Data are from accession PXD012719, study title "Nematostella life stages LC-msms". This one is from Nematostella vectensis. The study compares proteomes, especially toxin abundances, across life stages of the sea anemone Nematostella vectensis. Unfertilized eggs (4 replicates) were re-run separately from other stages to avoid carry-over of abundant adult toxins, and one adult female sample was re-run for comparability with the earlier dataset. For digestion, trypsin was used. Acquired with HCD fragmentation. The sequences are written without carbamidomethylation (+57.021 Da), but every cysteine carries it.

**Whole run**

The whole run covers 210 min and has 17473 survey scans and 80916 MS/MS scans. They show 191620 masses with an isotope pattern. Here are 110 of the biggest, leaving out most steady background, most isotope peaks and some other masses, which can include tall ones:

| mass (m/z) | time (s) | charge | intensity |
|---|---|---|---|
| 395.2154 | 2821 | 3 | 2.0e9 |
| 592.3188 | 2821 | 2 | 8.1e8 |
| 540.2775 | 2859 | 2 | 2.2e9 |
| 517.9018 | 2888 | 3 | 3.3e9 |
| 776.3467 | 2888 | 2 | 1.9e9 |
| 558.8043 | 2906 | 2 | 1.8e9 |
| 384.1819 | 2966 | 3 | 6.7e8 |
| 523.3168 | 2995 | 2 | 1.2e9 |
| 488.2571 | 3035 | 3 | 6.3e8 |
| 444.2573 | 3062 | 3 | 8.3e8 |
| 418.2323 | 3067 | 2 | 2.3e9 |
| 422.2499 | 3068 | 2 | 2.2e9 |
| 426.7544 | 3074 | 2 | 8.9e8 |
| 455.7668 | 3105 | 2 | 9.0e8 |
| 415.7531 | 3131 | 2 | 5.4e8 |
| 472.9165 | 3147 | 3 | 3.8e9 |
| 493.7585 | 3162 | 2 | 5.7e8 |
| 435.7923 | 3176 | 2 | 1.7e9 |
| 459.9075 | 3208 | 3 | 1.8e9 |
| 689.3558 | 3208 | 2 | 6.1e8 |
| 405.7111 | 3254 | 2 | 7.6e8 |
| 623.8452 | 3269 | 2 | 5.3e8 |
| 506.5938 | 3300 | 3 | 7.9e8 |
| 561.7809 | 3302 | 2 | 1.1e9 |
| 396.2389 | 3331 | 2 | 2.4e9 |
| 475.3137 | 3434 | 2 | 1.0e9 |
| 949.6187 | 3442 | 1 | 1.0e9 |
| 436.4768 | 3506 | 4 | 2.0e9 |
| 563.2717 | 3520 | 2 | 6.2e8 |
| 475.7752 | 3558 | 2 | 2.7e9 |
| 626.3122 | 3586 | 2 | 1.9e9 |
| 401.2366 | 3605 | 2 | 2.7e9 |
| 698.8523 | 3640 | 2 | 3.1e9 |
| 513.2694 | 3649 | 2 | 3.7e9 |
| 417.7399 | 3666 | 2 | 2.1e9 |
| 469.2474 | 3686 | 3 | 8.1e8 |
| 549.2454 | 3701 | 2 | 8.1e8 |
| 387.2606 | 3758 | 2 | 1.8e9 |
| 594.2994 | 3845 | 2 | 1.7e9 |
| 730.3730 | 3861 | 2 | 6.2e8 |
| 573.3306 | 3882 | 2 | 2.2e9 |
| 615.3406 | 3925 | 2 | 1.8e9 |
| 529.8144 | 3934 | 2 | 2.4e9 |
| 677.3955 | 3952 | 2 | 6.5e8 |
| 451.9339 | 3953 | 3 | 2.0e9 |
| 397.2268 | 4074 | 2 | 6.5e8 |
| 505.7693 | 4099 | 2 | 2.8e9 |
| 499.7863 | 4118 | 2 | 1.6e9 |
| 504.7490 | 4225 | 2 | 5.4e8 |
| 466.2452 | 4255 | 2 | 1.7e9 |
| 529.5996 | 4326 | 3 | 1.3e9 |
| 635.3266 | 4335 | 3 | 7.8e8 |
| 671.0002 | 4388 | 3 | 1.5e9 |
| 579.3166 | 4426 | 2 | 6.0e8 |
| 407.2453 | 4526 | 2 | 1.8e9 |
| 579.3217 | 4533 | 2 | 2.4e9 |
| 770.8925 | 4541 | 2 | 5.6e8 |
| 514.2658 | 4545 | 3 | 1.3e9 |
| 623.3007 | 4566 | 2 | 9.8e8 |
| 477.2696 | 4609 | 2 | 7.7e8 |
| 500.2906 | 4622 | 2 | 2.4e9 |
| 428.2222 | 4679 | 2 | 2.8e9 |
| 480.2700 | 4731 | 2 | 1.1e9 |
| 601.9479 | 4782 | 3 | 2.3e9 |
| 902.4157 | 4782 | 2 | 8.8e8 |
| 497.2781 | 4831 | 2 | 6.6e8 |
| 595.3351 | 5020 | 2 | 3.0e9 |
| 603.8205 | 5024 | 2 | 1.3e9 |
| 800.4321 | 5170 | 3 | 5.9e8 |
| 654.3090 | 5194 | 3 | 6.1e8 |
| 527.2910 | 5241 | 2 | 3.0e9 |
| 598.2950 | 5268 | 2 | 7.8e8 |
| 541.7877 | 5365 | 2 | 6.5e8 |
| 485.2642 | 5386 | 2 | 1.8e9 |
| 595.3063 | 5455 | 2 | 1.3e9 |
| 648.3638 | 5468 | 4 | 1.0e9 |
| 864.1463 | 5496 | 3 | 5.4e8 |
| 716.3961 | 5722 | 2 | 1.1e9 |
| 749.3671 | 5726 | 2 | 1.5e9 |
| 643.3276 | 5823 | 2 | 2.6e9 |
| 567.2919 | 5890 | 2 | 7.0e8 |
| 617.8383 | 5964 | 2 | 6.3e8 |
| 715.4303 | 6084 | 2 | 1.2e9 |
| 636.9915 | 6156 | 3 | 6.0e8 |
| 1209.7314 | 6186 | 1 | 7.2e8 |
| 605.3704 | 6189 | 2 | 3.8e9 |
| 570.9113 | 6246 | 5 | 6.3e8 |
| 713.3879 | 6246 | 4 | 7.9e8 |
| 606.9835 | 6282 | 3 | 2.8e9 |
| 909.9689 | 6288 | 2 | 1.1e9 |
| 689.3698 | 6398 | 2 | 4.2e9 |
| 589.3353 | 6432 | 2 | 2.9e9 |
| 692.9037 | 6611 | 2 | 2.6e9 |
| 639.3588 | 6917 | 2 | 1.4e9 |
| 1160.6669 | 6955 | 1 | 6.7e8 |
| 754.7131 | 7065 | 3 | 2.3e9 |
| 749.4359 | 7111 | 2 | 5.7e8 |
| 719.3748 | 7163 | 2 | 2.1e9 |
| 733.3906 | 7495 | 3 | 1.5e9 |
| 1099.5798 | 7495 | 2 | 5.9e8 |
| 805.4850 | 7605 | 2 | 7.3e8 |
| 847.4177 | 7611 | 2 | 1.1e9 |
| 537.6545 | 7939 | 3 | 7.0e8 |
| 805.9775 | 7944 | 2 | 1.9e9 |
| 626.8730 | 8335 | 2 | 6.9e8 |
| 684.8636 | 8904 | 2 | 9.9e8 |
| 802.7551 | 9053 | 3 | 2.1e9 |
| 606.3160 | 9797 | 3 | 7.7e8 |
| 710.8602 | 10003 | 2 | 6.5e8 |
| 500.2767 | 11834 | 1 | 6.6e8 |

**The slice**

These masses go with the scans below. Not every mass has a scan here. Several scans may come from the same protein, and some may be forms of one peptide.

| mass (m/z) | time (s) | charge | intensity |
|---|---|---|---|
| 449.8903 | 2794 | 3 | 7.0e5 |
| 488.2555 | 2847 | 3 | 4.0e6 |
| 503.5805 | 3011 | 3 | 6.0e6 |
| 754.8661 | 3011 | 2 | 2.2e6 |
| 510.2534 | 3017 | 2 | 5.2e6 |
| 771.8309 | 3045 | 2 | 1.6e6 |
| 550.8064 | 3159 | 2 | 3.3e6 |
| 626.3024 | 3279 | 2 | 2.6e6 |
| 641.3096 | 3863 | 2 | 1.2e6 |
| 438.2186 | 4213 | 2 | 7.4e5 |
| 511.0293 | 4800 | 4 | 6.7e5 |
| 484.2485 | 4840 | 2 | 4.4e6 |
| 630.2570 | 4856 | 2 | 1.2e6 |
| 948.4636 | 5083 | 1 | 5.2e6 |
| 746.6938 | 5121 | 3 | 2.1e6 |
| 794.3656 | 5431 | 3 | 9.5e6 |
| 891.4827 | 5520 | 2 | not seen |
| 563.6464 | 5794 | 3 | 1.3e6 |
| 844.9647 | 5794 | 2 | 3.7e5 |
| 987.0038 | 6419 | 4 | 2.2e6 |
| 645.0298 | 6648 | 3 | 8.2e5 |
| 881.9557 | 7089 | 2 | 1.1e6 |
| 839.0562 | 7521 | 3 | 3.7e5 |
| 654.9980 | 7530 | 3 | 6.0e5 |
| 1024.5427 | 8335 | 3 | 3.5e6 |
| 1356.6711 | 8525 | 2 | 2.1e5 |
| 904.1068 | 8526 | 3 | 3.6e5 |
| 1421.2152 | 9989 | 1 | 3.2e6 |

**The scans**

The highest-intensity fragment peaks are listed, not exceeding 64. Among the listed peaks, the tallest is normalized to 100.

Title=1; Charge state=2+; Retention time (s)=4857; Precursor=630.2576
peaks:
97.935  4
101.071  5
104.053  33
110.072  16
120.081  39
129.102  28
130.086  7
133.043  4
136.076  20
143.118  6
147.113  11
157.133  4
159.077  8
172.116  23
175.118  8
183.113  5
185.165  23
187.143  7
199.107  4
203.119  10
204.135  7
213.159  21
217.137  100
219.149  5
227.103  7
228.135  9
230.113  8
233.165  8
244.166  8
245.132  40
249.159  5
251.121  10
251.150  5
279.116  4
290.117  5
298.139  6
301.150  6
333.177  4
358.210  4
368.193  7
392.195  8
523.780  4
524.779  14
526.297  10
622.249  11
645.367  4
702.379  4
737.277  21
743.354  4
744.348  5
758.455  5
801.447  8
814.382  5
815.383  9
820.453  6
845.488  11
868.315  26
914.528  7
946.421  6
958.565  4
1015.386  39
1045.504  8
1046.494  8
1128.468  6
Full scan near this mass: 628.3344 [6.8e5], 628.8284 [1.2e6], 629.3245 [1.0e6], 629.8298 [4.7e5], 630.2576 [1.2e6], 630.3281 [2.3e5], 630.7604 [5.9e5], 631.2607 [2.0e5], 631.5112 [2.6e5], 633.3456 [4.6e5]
Candidate sequences:
#1 MLFMDCEEGK (confidence 99%)
Peak assignments: 104.05 (M immonium) | 120.08 (F immonium) | 129.10 (y(1)-H2O) | 130.09 (y(1)-NH3) | 133.04 (C(cam) immonium) | 147.11 (y(1)) | 204.14 (y(2)) | 217.14 (a(2)) | 245.13 (b(2)) | 251.12 (internal FM-CO) | 279.12 (internal FM) | 333.18 (y(3)) | 622.25 (y(5)) | 737.28 (y(6)) | 868.32 (y(7)) | 1015.39 (y(8)) | 1128.47 (y(9))

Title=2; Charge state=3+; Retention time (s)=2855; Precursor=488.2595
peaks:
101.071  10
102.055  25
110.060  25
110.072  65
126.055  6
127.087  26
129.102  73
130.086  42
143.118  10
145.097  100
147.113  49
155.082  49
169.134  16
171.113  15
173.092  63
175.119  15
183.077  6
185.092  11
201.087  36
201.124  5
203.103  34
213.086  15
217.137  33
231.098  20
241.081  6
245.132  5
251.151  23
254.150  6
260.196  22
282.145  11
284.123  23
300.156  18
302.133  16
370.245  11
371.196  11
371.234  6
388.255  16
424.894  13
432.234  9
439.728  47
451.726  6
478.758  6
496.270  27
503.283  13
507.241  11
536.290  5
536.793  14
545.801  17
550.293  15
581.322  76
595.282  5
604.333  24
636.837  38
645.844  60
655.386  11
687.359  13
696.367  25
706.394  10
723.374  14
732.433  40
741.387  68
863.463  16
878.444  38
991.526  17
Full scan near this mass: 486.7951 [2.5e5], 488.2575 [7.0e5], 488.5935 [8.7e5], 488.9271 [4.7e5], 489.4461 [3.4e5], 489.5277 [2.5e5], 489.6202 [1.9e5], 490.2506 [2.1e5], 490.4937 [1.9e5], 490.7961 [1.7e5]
Candidate sequences:
#1 ATEAVLHHTDQLK (confidence 99%)
Peak assignments: 101.07 (Q immonium) | 102.06 (E immonium) | 110.07 (H immonium) | 129.10 (y(1)-H2O) | 130.09 (y(1)-NH3) | 143.12 (internal AV-CO) | 145.10 (a(2)) | 147.11 (y(1)) | 155.08 (b(2)-H2O) | 171.11 (internal AV) | 173.09 (b(2)) | 183.08 (internal EA-H2O) | 201.09 (internal EA) | 203.10 (internal TE-CO) | 213.09 (internal TE-H2O) | 231.10 (internal TE) | 251.15 (internal LH) | 260.20 (y(2)) | 282.15 (internal EAV-H2O) | 284.12 (b(3)-H2O) | 300.16 (internal EAV) | 302.13 (b(3)) | 370.25 (y(3)-H2O) | 371.20 (y(6)++) | 388.26 (y(3)) | 439.73 (y(7)++) | 496.27 (y(8)++) | 503.28 (y(4)) | 536.79 (y(9)-H2O++) | 545.80 (y(9)++) | 581.32 (y(10)++) | 604.33 (y(5)) | 636.84 (y(11)-H2O++) | 645.84 (y(11)++) | 687.36 (y(12)-H2O++) | 696.37 (y(12)++) | 723.37 (y(6)-H2O) | 741.39 (y(6)) | 878.44 (y(7)) | 991.53 (y(8))

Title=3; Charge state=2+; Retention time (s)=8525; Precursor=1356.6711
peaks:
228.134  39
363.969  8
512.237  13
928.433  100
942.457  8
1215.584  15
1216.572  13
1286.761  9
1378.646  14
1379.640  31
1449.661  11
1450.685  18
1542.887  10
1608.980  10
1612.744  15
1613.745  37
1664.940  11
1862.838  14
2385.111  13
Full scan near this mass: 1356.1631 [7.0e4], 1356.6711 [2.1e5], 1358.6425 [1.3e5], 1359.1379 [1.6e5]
Candidate sequences:
#1 VQVPVEADFLYAYSTVPGYYSWR selected as M+2 (confidence 90%)
Peak assignments: 228.13 (b(2)) | 512.24 (internal PVEAD) | 928.43 (y(7)) | 1215.58 (y(10)) | 1378.65 (y(11)) | 1379.64 (y(11) M+1) | 1612.74 (y(13)) | 1613.75 (y(13) M+1)

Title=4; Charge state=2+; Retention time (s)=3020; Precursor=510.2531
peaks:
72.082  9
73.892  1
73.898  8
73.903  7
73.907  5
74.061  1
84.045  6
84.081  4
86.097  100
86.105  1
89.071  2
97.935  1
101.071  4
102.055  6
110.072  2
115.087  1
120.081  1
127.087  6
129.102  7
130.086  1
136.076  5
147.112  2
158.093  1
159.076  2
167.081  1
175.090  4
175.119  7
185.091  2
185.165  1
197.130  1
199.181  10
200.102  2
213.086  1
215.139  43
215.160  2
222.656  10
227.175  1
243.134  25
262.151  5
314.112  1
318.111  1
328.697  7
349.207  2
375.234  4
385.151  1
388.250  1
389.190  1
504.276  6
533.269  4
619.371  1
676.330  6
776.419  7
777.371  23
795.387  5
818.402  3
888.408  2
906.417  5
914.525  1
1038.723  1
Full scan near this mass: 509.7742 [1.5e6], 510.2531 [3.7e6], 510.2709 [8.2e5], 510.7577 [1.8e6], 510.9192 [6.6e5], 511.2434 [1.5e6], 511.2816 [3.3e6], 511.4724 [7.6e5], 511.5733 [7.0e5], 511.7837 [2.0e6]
Candidate sequences:
#1 IETGDELSR (confidence 99%)
Peak assignments: 74.06 (T immonium) | 84.05 (E-H2O immonium) | 86.10 (L/I immonium) | 102.06 (E immonium) | 158.09 (y(1)-NH3) | 159.08 (internal TG) | 175.12 (y(1)) | 215.14 (a(2)) | 243.13 (b(2)) | 262.15 (y(2)) | 375.23 (y(3)) | 389.19 (y(7)++) | 504.28 (y(4)) | 676.33 (y(6)) | 777.37 (y(7)) | 888.41 (y(8)-H2O) | 906.42 (y(8))

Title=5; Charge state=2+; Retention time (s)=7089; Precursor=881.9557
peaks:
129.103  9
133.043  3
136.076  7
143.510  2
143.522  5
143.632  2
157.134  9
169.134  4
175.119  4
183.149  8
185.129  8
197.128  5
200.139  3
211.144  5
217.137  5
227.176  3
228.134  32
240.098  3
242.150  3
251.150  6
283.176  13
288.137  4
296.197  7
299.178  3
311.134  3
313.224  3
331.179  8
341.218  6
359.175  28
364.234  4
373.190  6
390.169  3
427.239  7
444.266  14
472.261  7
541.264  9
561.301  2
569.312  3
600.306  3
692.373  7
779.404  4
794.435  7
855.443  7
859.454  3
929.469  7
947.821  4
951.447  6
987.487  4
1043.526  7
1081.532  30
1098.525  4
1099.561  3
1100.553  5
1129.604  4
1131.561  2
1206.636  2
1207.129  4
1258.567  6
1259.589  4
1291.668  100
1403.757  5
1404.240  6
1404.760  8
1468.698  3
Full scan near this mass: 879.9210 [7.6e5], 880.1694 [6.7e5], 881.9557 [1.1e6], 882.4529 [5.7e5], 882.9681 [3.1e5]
Candidate sequences:
#1 AGVMIPIPEYPLYSGR (confidence 90%)
Peak assignments: 136.08 (Y immonium) | 175.12 (y(1)) | 183.15 (internal IP-CO) | 200.14 (a(3)) | 211.14 (internal IP) | 228.13 (b(3)) | 288.14 (internal GVM) | 331.18 (a(4)) | 359.18 (b(4)) | 390.17 (internal PEY) | 444.27 (a(5)) | 472.26 (b(5)) | 541.26 (y(9)++) | 569.31 (b(6)) | 600.31 (internal PIPEY) | 692.37 (y(6)) | 855.44 (y(7)) | 1081.53 (y(9)) | 1291.67 (y(11)) | 1404.76 (y(12))

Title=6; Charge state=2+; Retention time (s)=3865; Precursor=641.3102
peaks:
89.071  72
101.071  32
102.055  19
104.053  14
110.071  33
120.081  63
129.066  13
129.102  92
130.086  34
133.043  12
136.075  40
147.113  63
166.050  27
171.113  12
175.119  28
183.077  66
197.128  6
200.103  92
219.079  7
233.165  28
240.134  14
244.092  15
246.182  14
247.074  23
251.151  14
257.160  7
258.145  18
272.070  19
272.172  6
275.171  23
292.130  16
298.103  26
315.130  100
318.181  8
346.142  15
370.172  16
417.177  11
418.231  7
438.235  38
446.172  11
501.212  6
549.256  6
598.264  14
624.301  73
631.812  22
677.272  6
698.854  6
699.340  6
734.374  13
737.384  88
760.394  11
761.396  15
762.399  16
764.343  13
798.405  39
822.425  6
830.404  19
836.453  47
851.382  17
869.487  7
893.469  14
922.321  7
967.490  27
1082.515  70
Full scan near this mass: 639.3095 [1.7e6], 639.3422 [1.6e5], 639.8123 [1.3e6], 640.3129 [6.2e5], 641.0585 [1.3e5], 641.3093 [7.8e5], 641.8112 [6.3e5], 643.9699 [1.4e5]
Candidate sequences:
#1 AQDMVLGEYQK (confidence 99%)
Peak assignments: 101.07 (Q immonium) | 102.06 (E immonium) | 104.05 (M immonium) | 129.10 (y(1)-H2O) | 130.09 (y(1)-NH3) | 136.08 (Y immonium) | 147.11 (y(1)) | 171.11 (internal LG) | 183.08 (b(2)-NH3) | 200.10 (b(2)) | 219.08 (internal DM-CO) | 244.09 (internal QD) | 247.07 (internal DM) | 257.16 (y(2)-H2O) | 258.15 (y(2)-NH3) | 275.17 (y(2)) | 292.13 (internal YQ) | 298.10 (b(3)-NH3) | 315.13 (b(3)) | 346.14 (internal DMV) | 438.24 (y(3)) | 446.17 (b(4)) | 624.30 (y(5)) | 737.38 (y(6)) | 836.45 (y(7)) | 967.49 (y(8)) | 1082.52 (y(9))

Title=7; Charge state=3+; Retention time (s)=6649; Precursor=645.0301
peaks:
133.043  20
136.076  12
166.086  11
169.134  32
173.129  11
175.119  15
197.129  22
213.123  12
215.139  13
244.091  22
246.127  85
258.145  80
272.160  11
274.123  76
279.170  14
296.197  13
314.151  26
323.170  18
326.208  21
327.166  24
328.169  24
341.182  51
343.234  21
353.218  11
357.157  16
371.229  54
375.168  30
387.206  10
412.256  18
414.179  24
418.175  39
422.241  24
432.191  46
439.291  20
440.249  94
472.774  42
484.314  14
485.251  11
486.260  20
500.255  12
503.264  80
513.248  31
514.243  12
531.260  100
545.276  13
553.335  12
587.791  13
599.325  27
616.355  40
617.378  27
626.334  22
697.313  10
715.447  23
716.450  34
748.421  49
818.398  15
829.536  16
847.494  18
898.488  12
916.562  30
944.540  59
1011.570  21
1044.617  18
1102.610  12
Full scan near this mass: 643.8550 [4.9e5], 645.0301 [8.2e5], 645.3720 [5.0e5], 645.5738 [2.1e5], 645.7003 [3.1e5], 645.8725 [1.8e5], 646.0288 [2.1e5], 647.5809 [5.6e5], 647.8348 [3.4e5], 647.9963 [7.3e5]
Candidate sequences:
#1 VSSLSLPFSAPVSSNLTVK (confidence 60%)
Peak assignments: 279.17 (y(5)-NH3++) | 472.77 (y(9)++) | 748.42 (y(7)) | 847.49 (y(8)) | 944.54 (y(9)) | 1102.61 (y(11))

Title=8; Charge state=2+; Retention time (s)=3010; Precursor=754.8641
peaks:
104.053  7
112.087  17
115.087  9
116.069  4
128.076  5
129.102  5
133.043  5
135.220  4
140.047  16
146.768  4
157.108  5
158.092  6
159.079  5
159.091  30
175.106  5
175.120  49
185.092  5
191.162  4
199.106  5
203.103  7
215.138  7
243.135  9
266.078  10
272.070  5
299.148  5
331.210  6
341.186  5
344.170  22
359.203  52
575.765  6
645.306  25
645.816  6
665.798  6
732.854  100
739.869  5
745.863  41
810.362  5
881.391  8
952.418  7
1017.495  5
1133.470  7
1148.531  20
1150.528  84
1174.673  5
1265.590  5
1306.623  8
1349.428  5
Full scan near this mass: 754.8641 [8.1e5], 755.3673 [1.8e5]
Candidate sequences:
#1 TTRPTAASSSGMWR (confidence 99%)
Peak assignments: 104.05 (M immonium) | 112.09 (R-NH3 immonium) | 157.11 (y(1)-H2O) | 158.09 (y(1)-NH3) | 159.09 (W immonium) | 175.11 (a(2)) | 175.12 (y(1)) | 185.09 (b(2)-H2O) | 199.11 (internal PT) | 203.10 (b(2)) | 331.21 (a(3)) | 341.19 (b(7)-H2O++) | 344.17 (y(2)-NH3) | 359.20 (b(3)) | 575.77 (y(11)++) | 645.31 (y(12)-NH3++) | 745.86 (p-H2O++) | 810.36 (y(7)) | 881.39 (y(8)) | 952.42 (y(9)) | 1017.50 (b(11)) | 1148.53 (b(12)) | 1150.53 (y(11)) | 1306.62 (y(12))

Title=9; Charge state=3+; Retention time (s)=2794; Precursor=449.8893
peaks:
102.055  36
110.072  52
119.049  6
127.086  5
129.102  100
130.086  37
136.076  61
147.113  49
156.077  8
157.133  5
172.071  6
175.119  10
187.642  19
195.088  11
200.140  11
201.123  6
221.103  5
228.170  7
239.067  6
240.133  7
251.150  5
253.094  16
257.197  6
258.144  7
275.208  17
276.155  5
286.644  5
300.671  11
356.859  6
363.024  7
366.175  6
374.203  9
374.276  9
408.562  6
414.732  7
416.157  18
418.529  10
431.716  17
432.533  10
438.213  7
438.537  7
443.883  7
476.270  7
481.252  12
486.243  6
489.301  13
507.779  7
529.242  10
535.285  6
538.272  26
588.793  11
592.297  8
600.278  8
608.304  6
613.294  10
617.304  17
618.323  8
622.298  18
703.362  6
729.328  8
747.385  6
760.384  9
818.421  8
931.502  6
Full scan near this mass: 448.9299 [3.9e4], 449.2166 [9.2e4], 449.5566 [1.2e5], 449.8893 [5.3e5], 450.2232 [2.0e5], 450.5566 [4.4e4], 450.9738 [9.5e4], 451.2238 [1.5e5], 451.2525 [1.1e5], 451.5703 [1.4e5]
Candidate sequences:
#1 NGTNVDRDSLEK (confidence 99%)
Peak assignments: 102.06 (E immonium) | 129.10 (y(1)-H2O) | 130.09 (y(1)-NH3) | 147.11 (y(1)) | 172.07 (b(2)) | 258.14 (y(2)-H2O) | 276.16 (y(2)) | 374.20 (y(6)++) | 431.72 (y(7)++) | 443.88 (p-H2O+++) | 476.27 (y(4)) | 481.25 (y(8)++) | 538.27 (y(9)++) | 588.79 (y(10)++) | 608.30 (y(11)-H2O++) | 617.30 (y(11)++)

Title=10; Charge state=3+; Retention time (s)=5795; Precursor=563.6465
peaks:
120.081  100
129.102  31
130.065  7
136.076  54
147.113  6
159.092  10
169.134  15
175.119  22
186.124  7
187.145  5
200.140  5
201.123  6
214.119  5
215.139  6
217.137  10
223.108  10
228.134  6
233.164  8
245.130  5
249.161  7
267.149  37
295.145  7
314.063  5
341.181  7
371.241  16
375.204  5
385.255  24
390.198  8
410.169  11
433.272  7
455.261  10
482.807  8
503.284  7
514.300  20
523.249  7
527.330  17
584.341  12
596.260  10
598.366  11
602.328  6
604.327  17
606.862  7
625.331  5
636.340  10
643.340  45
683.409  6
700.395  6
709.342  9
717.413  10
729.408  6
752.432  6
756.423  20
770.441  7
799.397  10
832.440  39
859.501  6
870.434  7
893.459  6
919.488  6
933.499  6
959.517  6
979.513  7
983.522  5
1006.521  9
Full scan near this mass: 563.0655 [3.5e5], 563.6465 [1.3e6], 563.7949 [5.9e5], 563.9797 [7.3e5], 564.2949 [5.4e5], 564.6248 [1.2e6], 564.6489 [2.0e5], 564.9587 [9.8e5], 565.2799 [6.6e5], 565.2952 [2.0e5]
Candidate sequences:
#1 AKAEALVSYLEEPLR (confidence 99%)
Peak assignments: 136.08 (Y immonium) | 175.12 (y(1)) | 200.14 (b(2)) | 385.26 (y(3)) | 514.30 (y(4)) | 584.34 (b(6)) | 625.33 (y(5)-H2O) | 643.34 (y(5)) | 683.41 (b(7)) | 752.43 (b(8)-H2O) | 756.42 (y(6)) | 770.44 (b(8)) | 919.49 (y(7)) | 933.50 (b(9)) | 1006.52 (y(8))
Likely co-fragmented peptide: ACQHVILAYLNFDK/3 at m/z 564.62, with 147.11 (y(1)) | 523.25 (y(4)) | 596.26 (b(5)) | 636.34 (y(5)) | 709.34 (b(6)) | 799.40 (y(6)) | 870.43 (y(7)) | 983.52 (y(8))

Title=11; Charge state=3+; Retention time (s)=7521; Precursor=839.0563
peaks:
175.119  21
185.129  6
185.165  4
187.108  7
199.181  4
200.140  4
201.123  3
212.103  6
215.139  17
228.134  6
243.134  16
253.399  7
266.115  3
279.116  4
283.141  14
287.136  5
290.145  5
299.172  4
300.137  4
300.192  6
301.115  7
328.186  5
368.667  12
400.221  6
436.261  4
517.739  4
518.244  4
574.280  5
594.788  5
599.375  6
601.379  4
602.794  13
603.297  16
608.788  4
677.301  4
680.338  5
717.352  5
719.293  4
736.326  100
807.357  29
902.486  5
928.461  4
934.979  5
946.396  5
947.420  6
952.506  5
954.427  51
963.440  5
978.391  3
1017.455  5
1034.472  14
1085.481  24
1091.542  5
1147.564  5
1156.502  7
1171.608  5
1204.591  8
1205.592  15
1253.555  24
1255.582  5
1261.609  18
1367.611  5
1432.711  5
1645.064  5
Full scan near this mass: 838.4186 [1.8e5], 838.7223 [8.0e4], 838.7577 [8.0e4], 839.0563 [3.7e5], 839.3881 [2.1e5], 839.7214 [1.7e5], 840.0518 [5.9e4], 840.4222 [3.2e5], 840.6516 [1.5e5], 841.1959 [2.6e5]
Candidate sequences:
#1 TANLGQCFAAINPAMFAPGYEDR selected as M+1 (confidence 99%)
Peak assignments: 175.12 (y(1)) | 185.13 (internal AI) | 200.14 (internal NL-CO) | 212.10 (internal NP) | 228.13 (internal NL) | 279.12 (internal MF) | 283.14 (internal NPA) | 287.14 (b(3)) | 290.15 (y(2)) | 299.17 (internal ANL) | 300.14 (internal PAM) | 368.67 (y(6)++) | 400.22 (b(4)) | 518.24 (internal PAMFA) | 719.29 (y(6)-NH3) | 736.33 (y(6)) | 807.36 (y(7)) | 946.40 (b(9)-NH3) | 954.43 (y(8)) | 963.44 (b(9)) | 1017.46 (b(10)-NH3) | 1034.47 (b(10)) | 1085.48 (y(9)) | 1147.56 (b(11)) | 1156.50 (y(10)) | 1253.56 (y(11)) | 1261.61 (b(12)) | 1367.61 (y(12))

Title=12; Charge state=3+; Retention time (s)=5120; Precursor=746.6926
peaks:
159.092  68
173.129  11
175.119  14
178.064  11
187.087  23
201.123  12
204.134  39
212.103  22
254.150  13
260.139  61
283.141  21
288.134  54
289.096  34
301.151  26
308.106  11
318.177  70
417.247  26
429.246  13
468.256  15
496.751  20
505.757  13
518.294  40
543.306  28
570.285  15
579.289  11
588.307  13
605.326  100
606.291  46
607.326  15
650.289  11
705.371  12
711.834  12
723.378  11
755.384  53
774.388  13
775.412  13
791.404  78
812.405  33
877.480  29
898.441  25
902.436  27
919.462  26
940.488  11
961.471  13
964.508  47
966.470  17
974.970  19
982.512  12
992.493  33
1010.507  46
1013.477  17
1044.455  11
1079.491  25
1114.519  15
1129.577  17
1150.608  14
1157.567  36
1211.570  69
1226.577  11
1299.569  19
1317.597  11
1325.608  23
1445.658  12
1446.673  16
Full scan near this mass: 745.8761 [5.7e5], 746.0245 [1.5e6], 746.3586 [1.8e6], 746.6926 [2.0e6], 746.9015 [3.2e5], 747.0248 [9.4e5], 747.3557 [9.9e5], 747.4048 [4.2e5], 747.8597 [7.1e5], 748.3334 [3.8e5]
Candidate sequences:
#1 TWVRPDGPTFCQWSTVNGK selected as M+2 (confidence 99%)
Peak assignments: 159.09 (W immonium) | 173.13 (internal TV-CO) | 201.12 (internal TV) | 204.13 (y(2)) | 260.14 (a(2)) | 288.13 (b(2)) | 289.10 (internal CQ) | 301.15 (y(3)-NH3) | 308.11 (internal FC) | 318.18 (y(3)) | 417.25 (y(4)) | 468.26 (internal VRPD) | 496.75 (b(9)-H2O++) | 505.76 (b(9)++) | 518.29 (y(5)) | 543.31 (b(4)) | 570.29 (b(10)-H2O++) | 579.29 (b(10)++) | 605.33 (y(6)) | 755.38 (b(6)) | 791.40 (y(7)) | 812.41 (b(7)) | 902.44 (y(8)-NH3) | 919.46 (y(8)) | 974.97 (y(17)++) | 982.51 (a(9)) | 992.49 (b(9)-H2O) | 1010.51 (b(9)) | 1079.49 (y(9)) | 1129.58 (a(10)) | 1157.57 (b(10)) | 1317.60 (b(11)) | 1445.66 (b(12)) | 1446.67 (b(12) M+1)

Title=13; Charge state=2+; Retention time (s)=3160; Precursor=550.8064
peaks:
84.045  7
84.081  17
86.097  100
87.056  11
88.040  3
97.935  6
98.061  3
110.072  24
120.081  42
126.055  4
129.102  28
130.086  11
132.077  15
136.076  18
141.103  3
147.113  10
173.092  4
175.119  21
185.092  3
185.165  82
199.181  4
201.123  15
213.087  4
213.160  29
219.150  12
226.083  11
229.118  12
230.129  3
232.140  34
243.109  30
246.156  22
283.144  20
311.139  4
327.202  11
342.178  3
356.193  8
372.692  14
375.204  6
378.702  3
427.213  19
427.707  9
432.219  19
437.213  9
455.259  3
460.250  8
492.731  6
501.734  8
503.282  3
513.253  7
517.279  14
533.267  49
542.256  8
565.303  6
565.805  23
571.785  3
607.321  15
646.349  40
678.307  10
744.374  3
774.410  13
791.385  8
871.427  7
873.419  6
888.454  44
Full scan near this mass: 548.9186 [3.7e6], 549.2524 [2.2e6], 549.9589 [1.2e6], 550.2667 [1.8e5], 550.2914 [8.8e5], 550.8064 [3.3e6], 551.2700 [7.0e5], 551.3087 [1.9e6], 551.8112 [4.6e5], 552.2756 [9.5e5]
Candidate sequences:
#1 LVNQLTGEAR (confidence 99%)
Peak assignments: 84.05 (E-H2O immonium) | 86.10 (L/I immonium) | 87.06 (N immonium) | 175.12 (y(1)) | 185.17 (a(2)) | 213.16 (b(2)) | 243.11 (internal NQ) | 246.16 (y(2)) | 327.20 (b(3)) | 342.18 (internal VNQ) | 356.19 (internal NQL) | 375.20 (y(3)) | 378.70 (y(7)-H2O++) | 432.22 (y(4)) | 455.26 (b(4)) | 533.27 (y(5)) | 646.35 (y(6)) | 774.41 (y(7)) | 871.43 (y(8)-NH3) | 888.45 (y(8))

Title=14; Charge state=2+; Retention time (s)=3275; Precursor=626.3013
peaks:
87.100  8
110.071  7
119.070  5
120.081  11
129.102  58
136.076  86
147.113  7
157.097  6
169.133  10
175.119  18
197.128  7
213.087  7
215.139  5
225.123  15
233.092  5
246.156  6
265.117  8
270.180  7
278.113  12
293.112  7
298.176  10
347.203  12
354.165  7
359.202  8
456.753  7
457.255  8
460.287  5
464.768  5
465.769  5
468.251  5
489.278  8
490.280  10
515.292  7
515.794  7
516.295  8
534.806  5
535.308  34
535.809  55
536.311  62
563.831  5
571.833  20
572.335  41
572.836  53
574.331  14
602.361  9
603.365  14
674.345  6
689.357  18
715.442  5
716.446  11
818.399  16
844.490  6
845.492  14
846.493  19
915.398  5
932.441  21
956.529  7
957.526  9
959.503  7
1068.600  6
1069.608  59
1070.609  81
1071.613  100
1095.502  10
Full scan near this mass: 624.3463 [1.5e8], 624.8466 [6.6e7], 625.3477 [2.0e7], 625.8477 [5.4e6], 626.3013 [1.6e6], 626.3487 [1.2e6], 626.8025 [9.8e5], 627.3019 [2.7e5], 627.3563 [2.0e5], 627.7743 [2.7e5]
Candidate sequences:
#1 GVYNEDNLTAR (confidence 99%)
Peak assignments: 129.10 (a(2)) | 136.08 (Y immonium) | 157.10 (b(2)) | 175.12 (y(1)) | 246.16 (y(2)) | 347.20 (y(3)) | 460.29 (y(4)) | 574.33 (y(5)) | 689.36 (y(6)) | 818.40 (y(7)) | 932.44 (y(8)) | 1095.50 (y(9))

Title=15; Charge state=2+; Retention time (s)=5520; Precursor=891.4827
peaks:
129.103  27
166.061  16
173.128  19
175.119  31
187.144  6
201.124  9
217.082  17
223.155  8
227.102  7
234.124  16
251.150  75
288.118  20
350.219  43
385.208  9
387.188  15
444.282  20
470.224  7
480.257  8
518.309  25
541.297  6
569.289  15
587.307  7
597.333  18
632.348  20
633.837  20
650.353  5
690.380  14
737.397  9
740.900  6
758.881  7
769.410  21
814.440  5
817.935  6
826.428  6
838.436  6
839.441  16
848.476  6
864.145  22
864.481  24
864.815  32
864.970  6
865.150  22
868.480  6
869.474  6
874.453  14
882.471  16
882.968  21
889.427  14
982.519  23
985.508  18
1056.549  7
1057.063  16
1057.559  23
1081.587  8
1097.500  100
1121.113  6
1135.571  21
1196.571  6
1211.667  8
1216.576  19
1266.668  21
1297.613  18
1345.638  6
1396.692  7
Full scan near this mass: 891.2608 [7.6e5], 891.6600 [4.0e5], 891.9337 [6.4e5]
Candidate sequences: no reliable match

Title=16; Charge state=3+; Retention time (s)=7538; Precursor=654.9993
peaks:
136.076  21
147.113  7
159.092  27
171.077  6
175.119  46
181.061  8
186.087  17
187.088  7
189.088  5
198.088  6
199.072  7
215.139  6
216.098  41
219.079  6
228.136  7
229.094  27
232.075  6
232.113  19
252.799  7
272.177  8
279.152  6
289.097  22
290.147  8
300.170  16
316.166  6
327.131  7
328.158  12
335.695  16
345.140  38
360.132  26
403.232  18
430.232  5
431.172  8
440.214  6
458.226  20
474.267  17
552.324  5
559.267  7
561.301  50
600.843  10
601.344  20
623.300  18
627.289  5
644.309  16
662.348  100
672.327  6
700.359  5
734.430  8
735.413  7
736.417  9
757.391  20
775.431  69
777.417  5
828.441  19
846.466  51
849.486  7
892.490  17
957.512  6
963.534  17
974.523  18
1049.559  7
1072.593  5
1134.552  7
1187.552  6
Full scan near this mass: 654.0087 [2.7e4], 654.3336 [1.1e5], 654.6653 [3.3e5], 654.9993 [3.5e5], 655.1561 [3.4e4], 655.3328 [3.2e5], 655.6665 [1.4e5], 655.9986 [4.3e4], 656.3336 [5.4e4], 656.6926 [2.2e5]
Candidate sequences:
#1 SQELWLACQALTSAIDR selected as M+1 (confidence 99%)
Peak assignments: 159.09 (W immonium) | 171.08 (internal TS-H2O) | 175.12 (y(1)) | 189.09 (internal TS) | 198.09 (b(2)-H2O) | 199.07 (b(2)-NH3) | 215.14 (internal LT) | 216.10 (b(2)) | 232.08 (internal AC) | 272.18 (internal LW-CO) | 289.10 (internal CQ) | 290.15 (y(2)) | 300.17 (internal LW) | 327.13 (b(3)-H2O) | 345.14 (b(3)) | 360.13 (internal ACQ) | 403.23 (y(3)) | 430.23 (a(4)) | 431.17 (internal ACQA) | 440.21 (b(4)-H2O) | 458.23 (b(4)) | 474.27 (y(4)) | 559.27 (y(10)-NH3++) | 561.30 (y(5)) | 644.31 (b(5)) | 662.35 (y(6)) | 757.39 (b(6)) | 775.43 (y(7)) | 846.47 (y(8)) | 957.51 (y(9)-NH3) | 974.52 (y(9)) | 1134.55 (y(10)) | 1187.55 (b(10))

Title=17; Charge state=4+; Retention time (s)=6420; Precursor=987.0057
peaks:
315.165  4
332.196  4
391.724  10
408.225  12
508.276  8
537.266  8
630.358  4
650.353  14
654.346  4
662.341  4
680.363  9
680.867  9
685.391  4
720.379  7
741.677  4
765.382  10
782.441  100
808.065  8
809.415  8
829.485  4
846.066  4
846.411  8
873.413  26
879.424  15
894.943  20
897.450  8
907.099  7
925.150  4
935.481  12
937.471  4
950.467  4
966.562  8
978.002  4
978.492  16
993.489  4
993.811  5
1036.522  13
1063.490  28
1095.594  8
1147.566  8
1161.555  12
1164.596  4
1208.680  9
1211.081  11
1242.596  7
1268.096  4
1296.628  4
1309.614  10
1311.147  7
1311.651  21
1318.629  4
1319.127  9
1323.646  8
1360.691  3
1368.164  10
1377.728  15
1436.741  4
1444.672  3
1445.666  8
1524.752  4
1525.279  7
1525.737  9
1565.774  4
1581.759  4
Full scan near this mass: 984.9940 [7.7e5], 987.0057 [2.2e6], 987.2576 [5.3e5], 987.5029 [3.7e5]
Candidate sequences:
#1 RRPLNHEVSAVYDCSPEDPVVNTVLEAIPPEALQK selected as M+2 (confidence 90%)
Peak assignments: 315.17 (internal VNT) | 391.72 (y(7)++) | 508.28 (internal PPEAL) | 630.36 (b(11)++) | 685.39 (y(6)) | 741.68 (b(19)+++) | 782.44 (y(7)) | 879.42 (b(23)+++) | 966.56 (y(9)) | 1063.49 (b(18)++) | 1095.59 (y(10)) | 1161.56 (b(20)++) | 1208.68 (y(11)) | 1211.08 (b(21)++) | 1268.10 (b(22)++) | 1309.61 (b(23)-H2O++) | 1318.63 (b(23)++) | 1319.13 (b(23)++ M+1) | 1368.16 (b(24)++) | 1524.75 (b(27)++)

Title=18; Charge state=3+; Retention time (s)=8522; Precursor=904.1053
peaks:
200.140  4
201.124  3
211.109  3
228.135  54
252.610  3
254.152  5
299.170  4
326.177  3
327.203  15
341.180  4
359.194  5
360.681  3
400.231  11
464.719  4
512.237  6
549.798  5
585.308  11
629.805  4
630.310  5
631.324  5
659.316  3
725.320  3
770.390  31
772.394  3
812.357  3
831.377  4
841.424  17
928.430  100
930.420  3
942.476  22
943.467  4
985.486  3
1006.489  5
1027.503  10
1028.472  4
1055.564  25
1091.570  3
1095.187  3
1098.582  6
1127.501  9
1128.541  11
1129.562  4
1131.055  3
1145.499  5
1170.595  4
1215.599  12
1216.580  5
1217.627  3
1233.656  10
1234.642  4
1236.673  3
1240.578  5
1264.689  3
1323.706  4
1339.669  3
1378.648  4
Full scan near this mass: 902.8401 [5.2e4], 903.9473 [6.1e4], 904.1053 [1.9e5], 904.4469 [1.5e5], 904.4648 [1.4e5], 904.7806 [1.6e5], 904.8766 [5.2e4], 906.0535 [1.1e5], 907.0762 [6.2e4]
Candidate sequences:
#1 VQVPVEADFLYAYSTVPGYYSWR (confidence 90%)
Peak assignments: 200.14 (a(2)) | 201.12 (internal TV) | 211.11 (b(2)-NH3) | 228.14 (b(2)) | 254.15 (internal VPG) | 327.20 (b(3)) | 464.72 (y(7)++) | 512.24 (internal PVEAD) | 831.38 (y(6)) | 928.43 (y(7)) | 985.49 (b(9)) | 1027.50 (y(8)) | 1098.58 (b(10)) | 1128.54 (y(9)) | 1215.60 (y(10)) | 1378.65 (y(11))

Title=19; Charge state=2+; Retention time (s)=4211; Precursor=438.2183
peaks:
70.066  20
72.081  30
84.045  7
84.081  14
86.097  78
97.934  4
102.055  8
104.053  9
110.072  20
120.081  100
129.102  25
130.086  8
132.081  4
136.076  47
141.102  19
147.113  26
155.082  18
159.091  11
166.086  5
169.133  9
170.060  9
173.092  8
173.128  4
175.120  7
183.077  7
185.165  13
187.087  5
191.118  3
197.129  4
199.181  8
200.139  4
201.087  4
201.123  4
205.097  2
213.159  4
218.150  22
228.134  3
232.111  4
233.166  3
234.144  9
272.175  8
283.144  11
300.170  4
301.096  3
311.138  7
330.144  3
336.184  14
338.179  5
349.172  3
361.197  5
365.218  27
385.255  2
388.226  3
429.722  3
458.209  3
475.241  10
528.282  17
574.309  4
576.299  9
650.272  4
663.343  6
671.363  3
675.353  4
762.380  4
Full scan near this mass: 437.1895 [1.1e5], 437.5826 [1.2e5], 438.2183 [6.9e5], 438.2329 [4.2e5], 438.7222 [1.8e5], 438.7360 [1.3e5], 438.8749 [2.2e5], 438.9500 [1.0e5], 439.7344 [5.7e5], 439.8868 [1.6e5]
Candidate sequences:
#1 EAFYFAK (confidence 99%)
Peak assignments: 84.05 (E-H2O immonium) | 84.08 (K-NH3 immonium) | 102.06 (a(1)) | 120.08 (F immonium) | 129.10 (y(1)-H2O) | 130.09 (y(1)-NH3) | 136.08 (Y immonium) | 147.11 (y(1)) | 173.09 (a(2)) | 183.08 (b(2)-H2O) | 200.14 (y(2)-H2O) | 201.09 (b(2)) | 201.12 (y(2)-NH3) | 218.15 (y(2)) | 330.14 (b(3)-H2O) | 338.18 (y(5)++) | 365.22 (y(3)) | 458.21 (internal FYF) | 528.28 (y(4)) | 675.35 (y(5))

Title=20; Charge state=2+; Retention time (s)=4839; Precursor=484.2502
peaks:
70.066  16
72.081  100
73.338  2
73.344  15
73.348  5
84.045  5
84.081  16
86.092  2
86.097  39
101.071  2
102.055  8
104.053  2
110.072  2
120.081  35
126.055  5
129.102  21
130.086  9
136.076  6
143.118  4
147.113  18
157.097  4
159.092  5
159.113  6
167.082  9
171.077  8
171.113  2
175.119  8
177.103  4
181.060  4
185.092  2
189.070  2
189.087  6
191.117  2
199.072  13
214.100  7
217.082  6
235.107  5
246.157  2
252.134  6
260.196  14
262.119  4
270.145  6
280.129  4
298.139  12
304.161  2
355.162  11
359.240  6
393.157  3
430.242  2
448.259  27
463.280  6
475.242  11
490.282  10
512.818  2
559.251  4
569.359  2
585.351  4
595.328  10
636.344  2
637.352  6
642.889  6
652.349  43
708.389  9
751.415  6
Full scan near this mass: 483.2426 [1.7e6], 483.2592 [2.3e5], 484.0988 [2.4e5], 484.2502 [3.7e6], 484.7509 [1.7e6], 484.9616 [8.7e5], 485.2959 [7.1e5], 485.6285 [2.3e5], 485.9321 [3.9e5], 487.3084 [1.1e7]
Candidate sequences:
#1 ESVGFGMLK (confidence 99%)
Peak assignments: 72.08 (V immonium) | 84.05 (E-H2O immonium) | 84.08 (K-NH3 immonium) | 86.10 (L/I immonium) | 102.06 (a(1)) | 104.05 (M immonium) | 120.08 (F immonium) | 129.10 (y(1)-H2O) | 130.09 (y(1)-NH3) | 147.11 (y(1)) | 157.10 (internal VG) | 189.07 (internal GM) | 189.09 (a(2)) | 199.07 (b(2)-H2O) | 217.08 (b(2)) | 260.20 (y(2)) | 262.12 (internal GFG) | 298.14 (b(3)-H2O) | 355.16 (b(4)-H2O) | 393.16 (internal GFGM) | 448.26 (y(4)) | 475.24 (p-H2O++) | 559.25 (b(6)-H2O) | 595.33 (y(5)) | 652.35 (y(6)) | 751.42 (y(7))

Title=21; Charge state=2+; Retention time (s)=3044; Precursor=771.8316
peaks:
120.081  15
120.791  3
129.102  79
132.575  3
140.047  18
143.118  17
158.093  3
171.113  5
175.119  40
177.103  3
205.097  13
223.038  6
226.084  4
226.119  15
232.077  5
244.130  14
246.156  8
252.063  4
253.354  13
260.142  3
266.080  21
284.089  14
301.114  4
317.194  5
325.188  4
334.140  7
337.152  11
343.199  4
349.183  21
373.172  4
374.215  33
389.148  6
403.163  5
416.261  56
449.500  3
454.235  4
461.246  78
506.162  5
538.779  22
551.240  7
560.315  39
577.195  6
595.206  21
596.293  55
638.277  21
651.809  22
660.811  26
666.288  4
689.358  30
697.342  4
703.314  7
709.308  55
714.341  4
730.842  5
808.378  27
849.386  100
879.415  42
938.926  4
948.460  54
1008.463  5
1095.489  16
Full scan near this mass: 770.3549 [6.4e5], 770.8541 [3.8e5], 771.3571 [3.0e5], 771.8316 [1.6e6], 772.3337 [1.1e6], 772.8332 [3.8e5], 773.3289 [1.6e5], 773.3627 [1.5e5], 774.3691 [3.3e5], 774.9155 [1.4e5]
Candidate sequences:
#1 FGENSEAVASSDSSR (confidence 90%)
Peak assignments: 120.08 (F immonium) | 158.09 (y(1)-NH3) | 175.12 (y(1)) | 177.10 (a(2)) | 205.10 (b(2)) | 301.11 (internal GEN) | 334.14 (b(3)) | 349.18 (y(3)) | 551.24 (y(5)) | 638.28 (y(6)) | 709.31 (y(7)) | 808.38 (y(8)) | 879.42 (y(9)) | 1008.46 (y(10)) | 1095.49 (y(11))

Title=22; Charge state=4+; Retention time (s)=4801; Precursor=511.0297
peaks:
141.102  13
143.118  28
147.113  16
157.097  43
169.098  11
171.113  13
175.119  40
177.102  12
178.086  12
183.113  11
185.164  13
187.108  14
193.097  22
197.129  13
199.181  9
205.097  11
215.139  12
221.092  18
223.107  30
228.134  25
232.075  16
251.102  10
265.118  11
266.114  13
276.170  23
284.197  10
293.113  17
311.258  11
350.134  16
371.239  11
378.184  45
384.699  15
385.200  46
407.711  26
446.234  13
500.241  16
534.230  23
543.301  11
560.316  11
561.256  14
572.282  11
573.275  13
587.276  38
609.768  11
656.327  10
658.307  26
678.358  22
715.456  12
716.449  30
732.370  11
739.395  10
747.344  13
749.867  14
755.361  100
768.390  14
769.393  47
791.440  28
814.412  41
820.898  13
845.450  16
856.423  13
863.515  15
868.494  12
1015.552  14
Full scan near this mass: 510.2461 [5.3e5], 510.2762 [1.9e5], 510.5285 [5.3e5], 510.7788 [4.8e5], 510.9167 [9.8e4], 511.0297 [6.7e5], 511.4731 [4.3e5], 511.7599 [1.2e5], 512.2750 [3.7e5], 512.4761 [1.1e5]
Candidate sequences:
#1 GVAVIINNKDFLPASGMHR selected as M+2 (confidence 90%)
Peak assignments: 157.10 (b(2)) | 175.12 (y(1)) | 228.13 (b(3)) | 284.20 (internal AVI) | 378.18 (y(7)++) | 500.24 (y(4)) | 587.28 (y(5)) | 658.31 (y(6)) | 755.36 (y(7))

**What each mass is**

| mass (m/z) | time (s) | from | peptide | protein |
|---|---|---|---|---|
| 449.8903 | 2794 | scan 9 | NGTNVDRDSLEK | Caspase-3 (A7S364) |
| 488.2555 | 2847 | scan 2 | ATEAVLHHTDQLK | MICOS complex subunit MIC60 (A7SYX7) |
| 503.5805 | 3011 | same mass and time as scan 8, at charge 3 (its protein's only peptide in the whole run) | TTRPTAASSSGMWR | Protein transport protein Sec61 subunit beta (A7RGB6) (rests on one peptide) |
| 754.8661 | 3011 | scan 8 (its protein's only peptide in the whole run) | TTRPTAASSSGMWR | Protein transport protein Sec61 subunit beta (A7RGB6) (rests on one peptide) |
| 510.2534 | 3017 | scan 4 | IETGDELSR | Coactosin-like protein (A7SI89) |
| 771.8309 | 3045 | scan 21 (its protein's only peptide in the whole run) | FGENSEAVASSDSSR | Carbohydrate kinase PfkB domain-containing protein (A7SQ37) (rests on one peptide) |
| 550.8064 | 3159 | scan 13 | LVNQLTGEAR | MICOS complex subunit MIC60 (A7SYX7) |
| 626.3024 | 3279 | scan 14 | GVYNEDNLTAR | MICOS complex subunit MIC60 (A7SYX7) |
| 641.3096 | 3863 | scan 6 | AQDMVLGEYQK | MICOS complex subunit MIC60 (A7SYX7) |
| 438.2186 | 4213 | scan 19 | EAFYFAK | cystathionine beta-synthase (A7S1D2) |
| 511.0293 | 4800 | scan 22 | GVAVIINNKDFLPASGMHR selected as M+2 | Caspase-3 (A7S364) |
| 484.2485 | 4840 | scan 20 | ESVGFGMLK | Roadblock/LAMTOR2 domain-containing protein (A7SDX4) |
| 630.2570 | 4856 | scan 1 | MLFMDCEEGK | Roadblock/LAMTOR2 domain-containing protein (A7SDX4) |
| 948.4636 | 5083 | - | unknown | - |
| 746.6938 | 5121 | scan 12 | TWVRPDGPTFCQWSTVNGK selected as M+2 | cystathionine beta-synthase (A7S1D2) |
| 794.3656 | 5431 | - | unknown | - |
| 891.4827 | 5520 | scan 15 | unknown | - |
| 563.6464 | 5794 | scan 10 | AKAEALVSYLEEPLR | Roadblock/LAMTOR2 domain-containing protein (A7SDX4) |
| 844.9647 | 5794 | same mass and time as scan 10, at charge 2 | AKAEALVSYLEEPLR | Roadblock/LAMTOR2 domain-containing protein (A7SDX4) |
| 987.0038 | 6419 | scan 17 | RRPLNHEVSAVYDCSPEDPVVNTVLEAIPPEALQK selected as M+2 | MICOS complex subunit MIC60 (A7SYX7) |
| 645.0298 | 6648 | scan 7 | VSSLSLPFSAPVSSNLTVK (uncertain) | cystathionine beta-synthase (A7S1D2), if the peptide is right |
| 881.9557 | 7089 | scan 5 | AGVMIPIPEYPLYSGR | alanine transaminase (A7SLG7) |
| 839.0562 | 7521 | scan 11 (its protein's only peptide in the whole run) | TANLGQCFAAINPAMFAPGYEDR selected as M+1 | Malate dehydrogenase (A7RTU3) (rests on one peptide) |
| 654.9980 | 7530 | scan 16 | SQELWLACQALTSAIDR selected as M+1 | MICOS complex subunit MIC60 (A7SYX7) |
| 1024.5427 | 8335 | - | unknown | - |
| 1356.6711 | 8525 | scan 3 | VQVPVEADFLYAYSTVPGYYSWR selected as M+2 | Caspase-3 (A7S364) |
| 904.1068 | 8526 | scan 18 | VQVPVEADFLYAYSTVPGYYSWR | Caspase-3 (A7S364) |
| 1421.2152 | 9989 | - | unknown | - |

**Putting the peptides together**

- Scans 1, 10 and 20: 3 peptides of Roadblock/LAMTOR2 domain-containing protein (NEMVEDRAFT_v1g233061, A7SDX4). These scans cover residues 71-80 and 97-120 of its 125 residues.
- Scans 2, 6, 13, 14, 16 and 17: 6 peptides of MICOS complex subunit MIC60 (NEMVEDRAFT_v1g50774, A7SYX7). These scans cover residues 53-65, 153-163, 350-366, 371-416 and 492-501 of its 534 residues.
- Scans 3, 9, 18 and 22: 3 peptides of Caspase-3 (NEMVEDRAFT_v1g234845, A7S364). These scans cover residues 156-174, 178-189 and 295-317 of its 392 residues.
- Scans 12 and 19: 2 peptides of cystathionine beta-synthase (NEMVEDRAFT_v1g165248, A7S1D2). These scans cover residues 22-40 and 319-325 of its 530 residues. Scan 7 may belong here too.